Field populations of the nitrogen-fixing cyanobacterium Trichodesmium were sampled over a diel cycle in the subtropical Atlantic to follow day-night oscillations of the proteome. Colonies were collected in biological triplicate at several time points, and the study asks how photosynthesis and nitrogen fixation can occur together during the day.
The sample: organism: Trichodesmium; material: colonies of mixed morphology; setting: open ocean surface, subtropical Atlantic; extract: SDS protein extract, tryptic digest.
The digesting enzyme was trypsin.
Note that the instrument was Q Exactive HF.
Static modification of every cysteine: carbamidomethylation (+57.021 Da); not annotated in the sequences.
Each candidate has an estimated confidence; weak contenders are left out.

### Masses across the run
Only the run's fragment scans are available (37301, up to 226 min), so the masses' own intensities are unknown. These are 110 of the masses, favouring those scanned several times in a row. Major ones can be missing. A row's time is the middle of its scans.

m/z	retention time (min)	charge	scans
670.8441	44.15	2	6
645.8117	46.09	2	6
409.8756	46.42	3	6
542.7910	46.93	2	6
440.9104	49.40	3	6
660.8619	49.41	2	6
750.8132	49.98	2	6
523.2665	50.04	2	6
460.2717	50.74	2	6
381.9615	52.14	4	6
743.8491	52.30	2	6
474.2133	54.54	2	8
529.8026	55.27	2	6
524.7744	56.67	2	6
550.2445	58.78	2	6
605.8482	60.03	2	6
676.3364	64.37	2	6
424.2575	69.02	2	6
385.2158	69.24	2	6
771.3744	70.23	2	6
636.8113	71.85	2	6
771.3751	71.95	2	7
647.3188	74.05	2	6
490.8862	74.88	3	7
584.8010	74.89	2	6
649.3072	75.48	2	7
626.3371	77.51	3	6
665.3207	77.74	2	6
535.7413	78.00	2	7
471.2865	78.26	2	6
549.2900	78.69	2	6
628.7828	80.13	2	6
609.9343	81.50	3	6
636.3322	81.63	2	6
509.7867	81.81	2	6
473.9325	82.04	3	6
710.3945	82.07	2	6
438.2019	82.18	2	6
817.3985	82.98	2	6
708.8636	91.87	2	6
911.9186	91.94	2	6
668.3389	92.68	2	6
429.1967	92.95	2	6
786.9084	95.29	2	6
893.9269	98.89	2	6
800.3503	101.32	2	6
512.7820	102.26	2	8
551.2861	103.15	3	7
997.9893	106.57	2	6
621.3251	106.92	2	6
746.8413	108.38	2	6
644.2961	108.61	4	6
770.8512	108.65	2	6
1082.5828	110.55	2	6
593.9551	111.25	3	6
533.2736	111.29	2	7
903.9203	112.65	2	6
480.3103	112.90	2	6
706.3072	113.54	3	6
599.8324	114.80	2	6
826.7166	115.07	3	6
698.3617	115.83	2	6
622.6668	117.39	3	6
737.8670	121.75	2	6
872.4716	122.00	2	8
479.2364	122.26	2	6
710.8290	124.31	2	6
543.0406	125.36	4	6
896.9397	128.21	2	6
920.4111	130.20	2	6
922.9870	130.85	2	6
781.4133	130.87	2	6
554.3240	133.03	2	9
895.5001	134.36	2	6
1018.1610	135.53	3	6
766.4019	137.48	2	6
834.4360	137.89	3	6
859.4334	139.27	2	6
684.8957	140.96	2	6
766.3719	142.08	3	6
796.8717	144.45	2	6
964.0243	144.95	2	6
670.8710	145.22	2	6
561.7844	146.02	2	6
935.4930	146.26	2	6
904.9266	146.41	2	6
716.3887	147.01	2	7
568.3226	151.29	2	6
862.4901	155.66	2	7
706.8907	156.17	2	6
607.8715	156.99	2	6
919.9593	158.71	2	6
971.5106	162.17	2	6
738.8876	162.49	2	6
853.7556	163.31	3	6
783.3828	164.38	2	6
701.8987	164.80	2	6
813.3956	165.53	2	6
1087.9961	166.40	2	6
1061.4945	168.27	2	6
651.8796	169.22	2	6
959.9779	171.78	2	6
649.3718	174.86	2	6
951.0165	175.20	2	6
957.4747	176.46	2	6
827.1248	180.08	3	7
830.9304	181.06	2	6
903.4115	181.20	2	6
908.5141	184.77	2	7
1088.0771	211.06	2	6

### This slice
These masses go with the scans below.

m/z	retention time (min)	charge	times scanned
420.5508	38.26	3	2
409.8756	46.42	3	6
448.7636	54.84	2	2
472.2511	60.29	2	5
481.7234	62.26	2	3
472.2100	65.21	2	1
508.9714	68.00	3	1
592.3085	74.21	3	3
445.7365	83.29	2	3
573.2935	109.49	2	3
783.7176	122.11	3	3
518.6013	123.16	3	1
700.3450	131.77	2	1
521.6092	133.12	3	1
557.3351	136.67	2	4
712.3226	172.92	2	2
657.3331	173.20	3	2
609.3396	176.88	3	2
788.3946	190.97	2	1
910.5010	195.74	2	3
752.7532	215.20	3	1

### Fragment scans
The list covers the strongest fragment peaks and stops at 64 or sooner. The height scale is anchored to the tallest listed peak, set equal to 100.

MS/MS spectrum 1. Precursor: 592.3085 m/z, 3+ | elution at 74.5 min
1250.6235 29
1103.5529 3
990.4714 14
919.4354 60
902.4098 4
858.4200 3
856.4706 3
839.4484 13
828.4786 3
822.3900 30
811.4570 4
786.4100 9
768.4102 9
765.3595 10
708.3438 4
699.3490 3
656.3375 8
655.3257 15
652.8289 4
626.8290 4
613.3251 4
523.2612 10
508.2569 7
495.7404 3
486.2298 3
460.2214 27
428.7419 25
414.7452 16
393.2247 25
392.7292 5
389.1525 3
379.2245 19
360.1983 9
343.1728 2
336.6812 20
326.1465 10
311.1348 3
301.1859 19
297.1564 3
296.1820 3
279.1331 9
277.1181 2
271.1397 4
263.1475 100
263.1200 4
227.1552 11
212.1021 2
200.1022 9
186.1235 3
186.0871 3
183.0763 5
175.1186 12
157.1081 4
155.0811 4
Best match: none found

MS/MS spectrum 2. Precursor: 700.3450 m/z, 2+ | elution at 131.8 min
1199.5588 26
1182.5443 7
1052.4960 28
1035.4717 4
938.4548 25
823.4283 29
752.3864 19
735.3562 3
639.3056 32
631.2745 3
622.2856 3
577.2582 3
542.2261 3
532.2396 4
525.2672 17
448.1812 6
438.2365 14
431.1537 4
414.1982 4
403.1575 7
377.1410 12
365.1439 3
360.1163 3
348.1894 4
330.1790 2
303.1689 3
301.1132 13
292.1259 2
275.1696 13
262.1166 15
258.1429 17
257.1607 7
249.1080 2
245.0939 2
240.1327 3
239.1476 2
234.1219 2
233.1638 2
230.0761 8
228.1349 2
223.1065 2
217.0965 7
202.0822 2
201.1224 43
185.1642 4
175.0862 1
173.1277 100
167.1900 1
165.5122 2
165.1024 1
Best match: SLFNDAINSYQK (confidence 0.99)
Marked peaks:
* 275.17 = y_2
* 438.24 = y_3
* 525.27 = y_4
* 639.31 = y_5
* 752.39 = y_6
* 823.43 = y_7
* 938.45 = y_8
* 1052.50 = y_9
* 1199.56 = y_10
* 201.12 = b_2
* 348.19 = b_3
* 577.26 = b_5
* 257.16 = y_2-H2O
* 258.14 = y_2-NH3
* 622.29 = y_5-NH3
* 735.36 = y_6-NH3
* 1035.47 = y_9-NH3
* 1182.54 = y_10-NH3
* 330.18 = b_3-H2O
* 631.27 = b_6-NH3
* 173.13 = a_2
* 202.08 = int. NS
* 228.13 = int. IN
* 230.08 = int. ND
* 234.12 = int. FN-CO
* 262.12 = int. FN
* 292.13 = int. YQ
* 301.11 = int. NDA
* 365.14 = int. NSY
* 377.14 = int. FND
* 414.20 = int. NDAI
* 448.18 = int. FNDA

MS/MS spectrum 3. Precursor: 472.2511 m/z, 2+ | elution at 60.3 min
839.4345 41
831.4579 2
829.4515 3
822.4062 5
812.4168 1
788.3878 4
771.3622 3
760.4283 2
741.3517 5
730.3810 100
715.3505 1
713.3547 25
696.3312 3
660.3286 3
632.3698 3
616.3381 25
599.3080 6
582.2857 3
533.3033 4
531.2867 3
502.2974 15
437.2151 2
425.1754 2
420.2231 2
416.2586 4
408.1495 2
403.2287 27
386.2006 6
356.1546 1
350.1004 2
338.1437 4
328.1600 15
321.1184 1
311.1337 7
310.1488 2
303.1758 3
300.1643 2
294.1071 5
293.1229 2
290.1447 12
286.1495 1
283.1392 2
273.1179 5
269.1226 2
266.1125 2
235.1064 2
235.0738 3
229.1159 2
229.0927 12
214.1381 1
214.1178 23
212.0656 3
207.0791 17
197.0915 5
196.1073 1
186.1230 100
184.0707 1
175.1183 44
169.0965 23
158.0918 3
Best match: NVNNVLDR (confidence 0.99)
Marked peaks:
* 175.12 = y_1
* 290.14 = y_2
* 403.23 = y_3
* 502.30 = y_4
* 616.34 = y_5
* 730.38 = y_6
* 829.45 = y_7
* 214.12 = b_2
* 328.16 = b_3
* 158.09 = y_1-NH3
* 273.12 = y_2-NH3
* 386.20 = y_3-NH3
* 599.31 = y_5-NH3
* 713.35 = y_6-NH3
* 812.42 = y_7-NH3
* 196.11 = b_2-H2O
* 197.09 = b_2-NH3
* 310.15 = b_3-H2O
* 311.13 = b_3-NH3
* 425.18 = b_4-NH3
* 186.12 = a_2
* 300.16 = a_3
* 229.09 = int. NN
* 229.12 = int. LD

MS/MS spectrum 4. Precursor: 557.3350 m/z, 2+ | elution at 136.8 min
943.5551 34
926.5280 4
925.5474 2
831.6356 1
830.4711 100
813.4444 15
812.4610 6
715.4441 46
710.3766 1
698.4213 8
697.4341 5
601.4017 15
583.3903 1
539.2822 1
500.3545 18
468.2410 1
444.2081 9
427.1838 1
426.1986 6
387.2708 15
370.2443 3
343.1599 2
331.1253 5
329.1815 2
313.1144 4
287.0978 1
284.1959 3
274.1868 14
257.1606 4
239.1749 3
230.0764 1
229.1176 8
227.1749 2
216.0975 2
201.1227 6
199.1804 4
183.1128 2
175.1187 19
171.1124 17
Best match: IGLDTNILVR (confidence 0.95)
Marked peaks:
* 175.12 = y_1
* 274.19 = y_2
* 387.27 = y_3
* 500.35 = y_4
* 715.44 = y_6
* 830.47 = y_7
* 943.56 = y_8
* 171.11 = b_2
* 284.20 = b_3
* 257.16 = y_2-NH3
* 370.24 = y_3-NH3
* 697.43 = y_6-H2O
* 698.42 = y_6-NH3
* 812.46 = y_7-H2O
* 813.44 = y_7-NH3
* 925.55 = y_8-H2O
* 926.53 = y_8-NH3
* 710.38 = b_7-NH3
* 199.18 = int. IL-CO
* 201.12 = int. LD-CO
* 216.10 = int. TN
* 227.17 = int. IL
* 229.12 = int. LD
* 313.11 = int. DTN-H2O
* 329.18 = int. TNI
* 331.13 = int. DTN
* 444.21 = int. LDTN

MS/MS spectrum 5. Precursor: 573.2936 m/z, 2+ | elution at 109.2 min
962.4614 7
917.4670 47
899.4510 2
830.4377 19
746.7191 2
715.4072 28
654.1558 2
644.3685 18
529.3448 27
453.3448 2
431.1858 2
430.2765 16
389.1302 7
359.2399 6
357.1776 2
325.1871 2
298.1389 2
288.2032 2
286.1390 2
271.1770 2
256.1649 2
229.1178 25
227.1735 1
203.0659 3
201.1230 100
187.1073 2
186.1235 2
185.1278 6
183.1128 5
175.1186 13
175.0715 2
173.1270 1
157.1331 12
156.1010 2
Best match: DLSDADVAAIR (confidence 0.75); or DLSDADVAALR (confidence 0.25)
Leucine and isoleucine cannot be told apart here.
Marked peaks (top candidate):
* 175.12 = y_1
* 288.20 = y_2
* 359.24 = y_3
* 430.28 = y_4
* 529.34 = y_5
* 644.37 = y_6
* 715.41 = y_7
* 830.44 = y_8
* 917.47 = y_9
* 229.12 = b_2
* 271.18 = y_2-NH3
* 899.45 = y_9-H2O
* 298.14 = b_3-H2O
* 201.12 = a_2
* 157.13 = int. AI-CO
* 175.07 = int. SD-CO
* 185.13 = int. AI
* 203.07 = int. SD
* 256.16 = int. AAI
* 286.14 = int. ADV
* 357.18 = int. ADVA
* 389.13 = int. SDAD

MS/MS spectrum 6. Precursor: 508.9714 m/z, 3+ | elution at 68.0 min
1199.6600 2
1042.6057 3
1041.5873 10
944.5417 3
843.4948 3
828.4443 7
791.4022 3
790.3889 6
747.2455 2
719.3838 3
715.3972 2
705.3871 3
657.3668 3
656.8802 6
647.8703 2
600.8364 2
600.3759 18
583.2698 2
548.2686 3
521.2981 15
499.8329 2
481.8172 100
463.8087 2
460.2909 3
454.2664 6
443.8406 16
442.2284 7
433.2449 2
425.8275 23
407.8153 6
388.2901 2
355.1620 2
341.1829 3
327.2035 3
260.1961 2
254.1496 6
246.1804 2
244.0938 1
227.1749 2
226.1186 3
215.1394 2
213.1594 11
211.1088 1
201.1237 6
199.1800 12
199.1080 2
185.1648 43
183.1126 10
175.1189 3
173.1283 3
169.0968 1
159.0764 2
Best match: VIISAPTKDPDK(+14.02)VK (confidence 0.60); or VIISAPTKDPD(+14.02)KVK (confidence 0.20); or VIISAPTKDPDKVK(+14.02) (confidence 0.05)
Positional isomers that this scan does not fully resolve.
Marked peaks (top candidate):
* 246.18 = y_2
* 388.29 = y_3
* 600.38 = y_5
* 715.40 = y_6
* 843.49 = y_7
* 944.54 = y_8
* 1041.59 = y_9
* 521.30 = y_9(2+)
* 1199.66 = y_11
* 656.88 = y_12(2+)
* 213.16 = b_2
* 647.87 = y_12-H2O(2+)
* 454.27 = b_9-H2O(2+)
* 185.16 = a_2
* 327.20 = int. PTK
* 341.18 = int. KDP
* 442.23 = int. PTKD

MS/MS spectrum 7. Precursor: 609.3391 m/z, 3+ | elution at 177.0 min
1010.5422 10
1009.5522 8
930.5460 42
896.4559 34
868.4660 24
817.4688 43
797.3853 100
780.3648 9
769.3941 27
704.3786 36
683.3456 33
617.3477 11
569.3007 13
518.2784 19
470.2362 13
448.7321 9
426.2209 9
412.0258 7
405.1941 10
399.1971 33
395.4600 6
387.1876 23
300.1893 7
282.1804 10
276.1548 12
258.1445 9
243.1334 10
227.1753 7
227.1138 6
Best match: SRPEVNNVLLSVLEEK (confidence 0.99)
Marked peaks:
* 276.15 = y_2
* 405.19 = y_3
* 518.28 = y_4
* 617.35 = y_5
* 704.38 = y_6
* 817.47 = y_7
* 930.55 = y_8
* 470.24 = b_4
* 569.30 = b_5
* 683.35 = b_6
* 797.39 = b_7
* 399.20 = b_7(2+)
* 896.46 = b_8
* 448.73 = b_8(2+)
* 1009.55 = b_9
* 258.14 = y_2-H2O
* 387.19 = y_3-H2O
* 227.11 = b_2-NH3
* 780.36 = b_7-NH3
* 769.39 = a_7
* 868.47 = a_8
* 227.18 = int. LL
* 243.13 = int. LE
* 282.18 = int. LSV-H2O
* 300.19 = int. LSV

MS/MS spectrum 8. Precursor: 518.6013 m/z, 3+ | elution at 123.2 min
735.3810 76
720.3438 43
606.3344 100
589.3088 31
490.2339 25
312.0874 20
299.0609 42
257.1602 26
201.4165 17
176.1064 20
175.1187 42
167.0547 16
Best match: KQQFGMVENAFVR (confidence 0.99)
Marked peaks:
* 175.12 = y_1
* 606.33 = y_5
* 735.38 = y_6
* 257.16 = b_2
* 589.31 = b_5
* 720.34 = b_6

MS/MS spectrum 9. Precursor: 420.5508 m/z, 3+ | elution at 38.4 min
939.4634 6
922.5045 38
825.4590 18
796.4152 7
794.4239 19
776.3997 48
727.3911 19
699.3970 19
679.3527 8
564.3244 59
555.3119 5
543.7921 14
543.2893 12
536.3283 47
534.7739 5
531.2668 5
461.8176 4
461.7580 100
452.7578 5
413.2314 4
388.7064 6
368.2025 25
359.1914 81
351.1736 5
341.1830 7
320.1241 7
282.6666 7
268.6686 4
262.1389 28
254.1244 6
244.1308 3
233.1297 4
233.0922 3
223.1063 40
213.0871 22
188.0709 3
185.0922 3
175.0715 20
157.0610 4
Best match: SSYPNRPVPDK (confidence 0.99)
Marked peaks:
* 262.14 = y_2
* 359.19 = y_3
* 555.31 = y_5
* 825.46 = y_7
* 413.23 = y_7(2+)
* 922.50 = y_8
* 461.76 = y_8(2+)
* 543.29 = y_9(2+)
* 175.07 = b_2
* 244.13 = y_2-H2O
* 341.18 = y_3-H2O
* 534.77 = y_9-NH3(2+)
* 157.06 = b_2-H2O
* 320.12 = b_3-H2O
* 185.09 = int. PD-CO
* 213.09 = int. PD
* 368.20 = int. PNR
* 531.27 = int. YPNR
* 564.32 = int. PNRPV
* 543.79 = y_9(2+) M+1

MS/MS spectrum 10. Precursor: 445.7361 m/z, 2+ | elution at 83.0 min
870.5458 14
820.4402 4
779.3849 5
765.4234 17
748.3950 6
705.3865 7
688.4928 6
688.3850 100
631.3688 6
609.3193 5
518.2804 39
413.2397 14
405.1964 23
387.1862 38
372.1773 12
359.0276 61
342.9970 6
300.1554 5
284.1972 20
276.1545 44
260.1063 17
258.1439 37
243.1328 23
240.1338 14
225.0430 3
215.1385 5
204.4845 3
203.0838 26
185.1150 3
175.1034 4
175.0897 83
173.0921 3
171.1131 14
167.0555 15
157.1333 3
Best match: AMGILEEK (confidence 0.99)
Marked peaks:
* 276.15 = y_2
* 405.20 = y_3
* 518.28 = y_4
* 631.37 = y_5
* 688.39 = y_6
* 203.08 = b_2
* 260.11 = b_3
* 258.14 = y_2-H2O
* 387.19 = y_3-H2O
* 175.09 = a_2
* 171.11 = int. GI
* 215.14 = int. LE-CO
* 243.13 = int. LE
* 284.20 = int. GIL
* 372.18 = int. LEE
* 413.24 = int. GILE

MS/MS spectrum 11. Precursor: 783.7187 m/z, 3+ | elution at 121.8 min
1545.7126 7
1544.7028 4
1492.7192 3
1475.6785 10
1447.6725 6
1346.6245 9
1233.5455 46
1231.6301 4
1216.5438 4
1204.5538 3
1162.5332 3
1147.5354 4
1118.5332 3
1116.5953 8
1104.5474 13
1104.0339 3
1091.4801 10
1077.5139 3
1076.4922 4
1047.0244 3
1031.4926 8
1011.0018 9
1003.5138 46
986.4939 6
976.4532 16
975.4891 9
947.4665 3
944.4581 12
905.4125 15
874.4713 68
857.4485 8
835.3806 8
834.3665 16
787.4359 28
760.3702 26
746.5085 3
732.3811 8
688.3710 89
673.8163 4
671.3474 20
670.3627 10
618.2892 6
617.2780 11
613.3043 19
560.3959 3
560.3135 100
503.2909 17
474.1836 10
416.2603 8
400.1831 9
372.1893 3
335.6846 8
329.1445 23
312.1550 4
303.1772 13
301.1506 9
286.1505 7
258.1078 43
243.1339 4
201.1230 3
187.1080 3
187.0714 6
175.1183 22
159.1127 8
Best match: AADAAGRFPSSSDLESVQGSIQR (confidence 0.99)
Marked peaks:
* 175.12 = y_1
* 303.18 = y_2
* 416.26 = y_3
* 503.29 = y_4
* 560.31 = y_5
* 688.37 = y_6
* 787.44 = y_7
* 874.47 = y_8
* 1003.51 = y_9
* 1116.60 = y_10
* 1231.63 = y_11
* 1492.72 = y_14
* 975.49 = y_18(2+)
* 1011.00 = y_19(2+)
* 1104.03 = y_21(2+)
* 258.11 = b_3
* 329.14 = b_4
* 400.18 = b_5
* 613.30 = b_7
* 760.37 = b_8
* 944.46 = b_10
* 1031.49 = b_11
* 1233.55 = b_13
* 617.28 = b_13(2+)
* 1346.62 = b_14
* 673.82 = b_14(2+)
* 1475.68 = b_15
* 286.15 = y_2-NH3
* 670.36 = y_6-H2O
* 671.35 = y_6-NH3
* 335.68 = y_6-H2O(2+)
* 857.45 = y_8-NH3
* 986.49 = y_9-NH3
* 1544.70 = b_16-H2O
* 301.15 = a_4
* 372.19 = a_5
* 732.38 = a_8
* 1447.67 = a_15
* 159.11 = int. SV-CO
* 187.07 = int. AD
* 187.11 = int. SV
* 201.12 = int. SI
* 243.13 = int. LE
* 474.18 = int. PSSSD
* 1545.71 = b_16-H2O M+1

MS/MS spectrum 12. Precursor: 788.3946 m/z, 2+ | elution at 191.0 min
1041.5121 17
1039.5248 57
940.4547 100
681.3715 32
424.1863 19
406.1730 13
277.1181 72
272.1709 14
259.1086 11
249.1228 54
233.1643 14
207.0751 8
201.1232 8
Best match: EFFLVGSDYVFPR (confidence 0.99)
Marked peaks:
* 272.17 = y_2
* 681.37 = y_5
* 940.45 = y_8
* 1039.52 = y_9
* 277.12 = b_2
* 424.19 = b_3
* 259.11 = b_2-H2O
* 406.17 = b_3-H2O
* 249.12 = a_2

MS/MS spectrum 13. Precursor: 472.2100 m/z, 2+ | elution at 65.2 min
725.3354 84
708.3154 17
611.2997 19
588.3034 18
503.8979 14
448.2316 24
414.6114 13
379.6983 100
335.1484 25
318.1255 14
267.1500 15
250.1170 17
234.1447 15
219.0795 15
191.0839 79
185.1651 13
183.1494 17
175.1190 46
Best match: SMNYICR (confidence 0.98)
Marked peaks:
* 175.12 = y_1
* 335.15 = y_2
* 448.23 = y_3
* 611.30 = y_4
* 725.34 = y_5
* 219.08 = b_2
* 318.13 = y_2-NH3
* 708.32 = y_5-NH3
* 191.08 = a_2

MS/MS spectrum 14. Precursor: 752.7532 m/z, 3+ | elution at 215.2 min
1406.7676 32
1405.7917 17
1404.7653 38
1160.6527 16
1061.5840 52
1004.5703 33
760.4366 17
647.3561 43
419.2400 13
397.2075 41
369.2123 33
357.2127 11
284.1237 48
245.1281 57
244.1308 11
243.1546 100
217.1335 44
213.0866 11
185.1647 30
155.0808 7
Best match: IVSGVPDAIPFVGPFIVELMR (confidence 0.90)
Marked peaks:
* 419.24 = y_3
* 647.36 = y_5
* 760.44 = y_6
* 1004.57 = y_8
* 1061.58 = y_9
* 1160.65 = y_10
* 1404.77 = y_12
* 357.21 = b_4
* 185.16 = a_2
* 244.13 = int. VSG
* 284.12 = int. PDA
* 397.21 = int. PDAI

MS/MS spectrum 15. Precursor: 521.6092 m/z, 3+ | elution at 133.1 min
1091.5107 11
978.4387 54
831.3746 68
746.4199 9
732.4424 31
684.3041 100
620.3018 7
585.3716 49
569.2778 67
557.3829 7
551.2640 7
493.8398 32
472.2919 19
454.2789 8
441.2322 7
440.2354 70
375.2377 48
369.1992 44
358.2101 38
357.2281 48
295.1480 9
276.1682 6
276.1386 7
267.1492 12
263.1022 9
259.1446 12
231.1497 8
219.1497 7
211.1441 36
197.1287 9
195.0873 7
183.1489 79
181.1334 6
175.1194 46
Best match: KFVPIFFDEAGHR (confidence 0.99)
Marked peaks:
* 175.12 = y_1
* 369.20 = y_3
* 440.24 = y_4
* 569.28 = y_5
* 684.30 = y_6
* 831.37 = y_7
* 978.44 = y_8
* 1091.51 = y_9
* 276.17 = b_2
* 375.24 = b_3
* 472.29 = b_4
* 585.37 = b_5
* 732.44 = b_6
* 295.15 = y_2-NH3
* 551.26 = y_5-H2O
* 276.14 = y_5-H2O(2+)
* 259.14 = b_2-NH3
* 357.23 = b_3-H2O
* 358.21 = b_3-NH3
* 454.28 = b_4-H2O
* 557.38 = a_5
* 183.15 = int. PI-CO
* 195.09 = int. GH
* 197.13 = int. VP
* 211.14 = int. PI
* 263.10 = int. FD
* 620.30 = int. PIFFD

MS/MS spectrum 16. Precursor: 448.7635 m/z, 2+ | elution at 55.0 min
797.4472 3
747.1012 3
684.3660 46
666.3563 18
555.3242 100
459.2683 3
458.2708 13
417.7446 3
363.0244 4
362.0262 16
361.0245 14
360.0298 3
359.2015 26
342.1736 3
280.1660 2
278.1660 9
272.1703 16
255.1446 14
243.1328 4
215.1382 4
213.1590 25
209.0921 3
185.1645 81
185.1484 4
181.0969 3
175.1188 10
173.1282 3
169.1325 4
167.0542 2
Best match: VIEPVSPR (confidence 0.99)
Marked peaks:
* 175.12 = y_1
* 272.17 = y_2
* 359.20 = y_3
* 458.27 = y_4
* 555.32 = y_5
* 278.17 = y_5(2+)
* 684.37 = y_6
* 797.45 = y_7
* 213.16 = b_2
* 255.14 = y_2-NH3
* 342.17 = y_3-NH3
* 666.36 = y_6-H2O
* 185.16 = a_2
* 215.14 = int. IE-CO
* 243.13 = int. IE

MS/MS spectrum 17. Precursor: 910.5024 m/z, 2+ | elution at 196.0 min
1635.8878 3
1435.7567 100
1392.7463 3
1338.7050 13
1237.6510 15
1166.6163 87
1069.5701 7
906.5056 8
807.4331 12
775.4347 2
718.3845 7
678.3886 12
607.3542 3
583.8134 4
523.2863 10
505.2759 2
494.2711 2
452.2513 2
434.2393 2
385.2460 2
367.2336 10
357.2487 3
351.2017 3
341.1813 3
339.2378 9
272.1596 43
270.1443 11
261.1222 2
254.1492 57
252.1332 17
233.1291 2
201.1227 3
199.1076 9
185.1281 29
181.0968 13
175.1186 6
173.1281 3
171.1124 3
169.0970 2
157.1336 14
Best match: ALSLPTAPYVEALTFAR (confidence 0.99)
Marked peaks:
* 175.12 = y_1
* 494.27 = y_4
* 607.35 = y_5
* 678.39 = y_6
* 807.43 = y_7
* 906.51 = y_8
* 1069.57 = y_9
* 1166.62 = y_10
* 583.81 = y_10(2+)
* 1237.65 = y_11
* 1338.71 = y_12
* 1435.76 = y_13
* 718.38 = y_13(2+)
* 1635.89 = y_15
* 185.13 = b_2
* 272.16 = b_3
* 385.25 = b_4
* 254.15 = b_3-H2O
* 367.23 = b_4-H2O
* 157.13 = a_2
* 357.25 = a_4
* 169.10 = int. AP
* 171.11 = int. PT-CO
* 173.13 = int. LS-CO
* 181.10 = int. PT-H2O
* 199.11 = int. PT
* 201.12 = int. LS
* 233.13 = int. PY-CO
* 252.13 = int. PTA-H2O
* 261.12 = int. PY
* 270.14 = int. PTA

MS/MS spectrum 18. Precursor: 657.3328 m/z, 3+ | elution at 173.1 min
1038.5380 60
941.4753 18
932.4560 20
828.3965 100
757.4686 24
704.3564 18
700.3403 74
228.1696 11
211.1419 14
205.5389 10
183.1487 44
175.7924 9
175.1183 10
Best match: LKAEDFPMPLQFTNYR (confidence 0.90)
Marked peaks:
* 175.12 = y_1
* 700.34 = y_5
* 828.40 = y_6
* 941.48 = y_7
* 1038.54 = y_8
* 704.36 = b_6
* 932.46 = b_8
* 183.15 = int. PL-CO
* 211.14 = int. PL

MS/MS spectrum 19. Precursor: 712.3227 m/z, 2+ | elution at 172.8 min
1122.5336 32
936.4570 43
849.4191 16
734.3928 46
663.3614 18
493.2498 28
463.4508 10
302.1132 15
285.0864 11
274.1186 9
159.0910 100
Best match: WDWSDAAANFAR(+14.02) (confidence 0.35)
Marked peaks:
* 663.36 = y_6
* 734.39 = y_7
* 849.42 = y_8
* 936.46 = y_9
* 1122.53 = y_10
* 302.11 = b_2
* 274.12 = a_2
* 159.09 = Imm-W

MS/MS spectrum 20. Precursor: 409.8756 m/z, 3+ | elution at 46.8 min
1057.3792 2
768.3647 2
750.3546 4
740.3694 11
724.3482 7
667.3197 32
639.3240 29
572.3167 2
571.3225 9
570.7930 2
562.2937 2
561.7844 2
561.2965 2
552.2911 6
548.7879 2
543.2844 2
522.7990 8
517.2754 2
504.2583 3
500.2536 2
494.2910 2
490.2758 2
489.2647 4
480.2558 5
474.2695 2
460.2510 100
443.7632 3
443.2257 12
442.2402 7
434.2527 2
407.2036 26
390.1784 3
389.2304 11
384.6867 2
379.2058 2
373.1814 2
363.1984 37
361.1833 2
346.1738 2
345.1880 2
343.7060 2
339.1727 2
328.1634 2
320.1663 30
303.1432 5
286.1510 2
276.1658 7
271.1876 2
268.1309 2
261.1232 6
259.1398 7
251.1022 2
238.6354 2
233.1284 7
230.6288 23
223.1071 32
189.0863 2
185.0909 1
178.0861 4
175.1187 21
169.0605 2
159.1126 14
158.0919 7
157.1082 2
Best match: SYRPYTPSTR (confidence 0.99)
Marked peaks:
* 175.12 = y_1
* 276.17 = y_2
* 363.20 = y_3
* 460.25 = y_4
* 230.63 = y_4(2+)
* 561.30 = y_5
* 489.26 = y_8(2+)
* 570.79 = y_9(2+)
* 251.10 = b_2
* 407.20 = b_3
* 504.26 = b_4
* 667.32 = b_5
* 768.36 = b_6
* 384.69 = b_6(2+)
* 157.11 = y_1-H2O
* 158.09 = y_1-NH3
* 259.14 = y_2-NH3
* 345.19 = y_3-H2O
* 346.17 = y_3-NH3
* 442.24 = y_4-H2O
* 443.23 = y_4-NH3
* 543.28 = y_5-H2O
* 480.26 = y_8-H2O(2+)
* 561.78 = y_9-H2O(2+)
* 390.18 = b_3-NH3
* 750.35 = b_6-H2O
* 223.11 = a_2
* 379.21 = a_3
* 639.32 = a_5
* 740.37 = a_6
* 185.09 = int. PS
* 189.09 = int. ST
* 233.13 = int. PY-CO
* 261.12 = int. PY

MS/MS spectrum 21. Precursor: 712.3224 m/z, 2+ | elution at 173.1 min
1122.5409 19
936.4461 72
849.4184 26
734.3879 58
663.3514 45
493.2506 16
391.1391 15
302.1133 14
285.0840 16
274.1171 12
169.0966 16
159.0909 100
Best match: WDWSDAAANFAR(+14.02) (confidence 0.35)
Marked peaks:
* 663.35 = y_6
* 734.39 = y_7
* 849.42 = y_8
* 936.45 = y_9
* 1122.54 = y_10
* 302.11 = b_2
* 274.12 = a_2
* 159.09 = Imm-W

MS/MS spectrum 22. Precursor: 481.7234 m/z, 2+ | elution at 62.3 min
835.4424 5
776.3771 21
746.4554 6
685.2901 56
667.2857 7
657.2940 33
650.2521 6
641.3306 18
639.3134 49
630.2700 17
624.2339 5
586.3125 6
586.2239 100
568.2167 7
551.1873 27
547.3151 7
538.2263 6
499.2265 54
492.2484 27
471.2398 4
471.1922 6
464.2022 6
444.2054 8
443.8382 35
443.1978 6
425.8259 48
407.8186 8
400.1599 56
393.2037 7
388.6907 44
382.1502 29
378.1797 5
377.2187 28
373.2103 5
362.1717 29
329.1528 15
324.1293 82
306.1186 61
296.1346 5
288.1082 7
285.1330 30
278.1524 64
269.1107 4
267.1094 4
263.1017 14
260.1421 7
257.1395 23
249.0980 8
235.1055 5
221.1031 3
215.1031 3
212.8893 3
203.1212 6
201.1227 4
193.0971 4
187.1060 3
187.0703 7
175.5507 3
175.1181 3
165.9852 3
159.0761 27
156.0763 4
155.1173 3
Best match: GEHFDVMK (confidence 0.99)
Marked peaks:
* 278.15 = y_2
* 377.22 = y_3
* 492.25 = y_4
* 639.31 = y_5
* 776.38 = y_6
* 388.69 = y_6(2+)
* 187.07 = b_2
* 324.13 = b_3
* 471.19 = b_4
* 586.22 = b_5
* 685.29 = b_6
* 260.14 = y_2-H2O
* 444.21 = y_7-H2O(2+)
* 306.12 = b_3-H2O
* 568.22 = b_5-H2O
* 667.29 = b_6-H2O
* 159.08 = a_2
* 296.13 = a_3
* 657.29 = a_6
* 187.11 = int. DV-CO
* 215.10 = int. DV
* 235.11 = int. FD-CO
* 249.10 = int. EH-H2O
* 257.14 = int. HF-CO
* 263.10 = int. FD
* 267.11 = int. EH
* 285.13 = int. HF
* 362.17 = int. FDV
* 400.16 = int. HFD
* 499.23 = int. HFDV

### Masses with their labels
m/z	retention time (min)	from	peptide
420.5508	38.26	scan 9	SSYPNRPVPDK
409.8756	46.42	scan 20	SYRPYTPSTR
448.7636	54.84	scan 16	VIEPVSPR
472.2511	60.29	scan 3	NVNNVLDR
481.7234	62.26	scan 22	GEHFDVMK
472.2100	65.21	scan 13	SMNYICR
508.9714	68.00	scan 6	VIISAPTKDPDK(+14.02)VK (site uncertain)
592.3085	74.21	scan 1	unknown
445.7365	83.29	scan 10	AMGILEEK
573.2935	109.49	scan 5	DLSDADVAAIR (I or L uncertain)
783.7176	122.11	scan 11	AADAAGRFPSSSDLESVQGSIQR
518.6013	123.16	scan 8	KQQFGMVENAFVR
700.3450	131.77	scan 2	SLFNDAINSYQK
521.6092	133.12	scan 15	KFVPIFFDEAGHR
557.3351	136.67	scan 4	IGLDTNILVR
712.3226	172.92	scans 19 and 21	WDWSDAAANFAR(+14.02) (only a guess)
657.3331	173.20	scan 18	LKAEDFPMPLQFTNYR
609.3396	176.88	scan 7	SRPEVNNVLLSVLEEK
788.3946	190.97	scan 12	EFFLVGSDYVFPR
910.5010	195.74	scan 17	ALSLPTAPYVEALTFAR
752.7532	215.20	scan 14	IVSGVPDAIPFVGPFIVELMR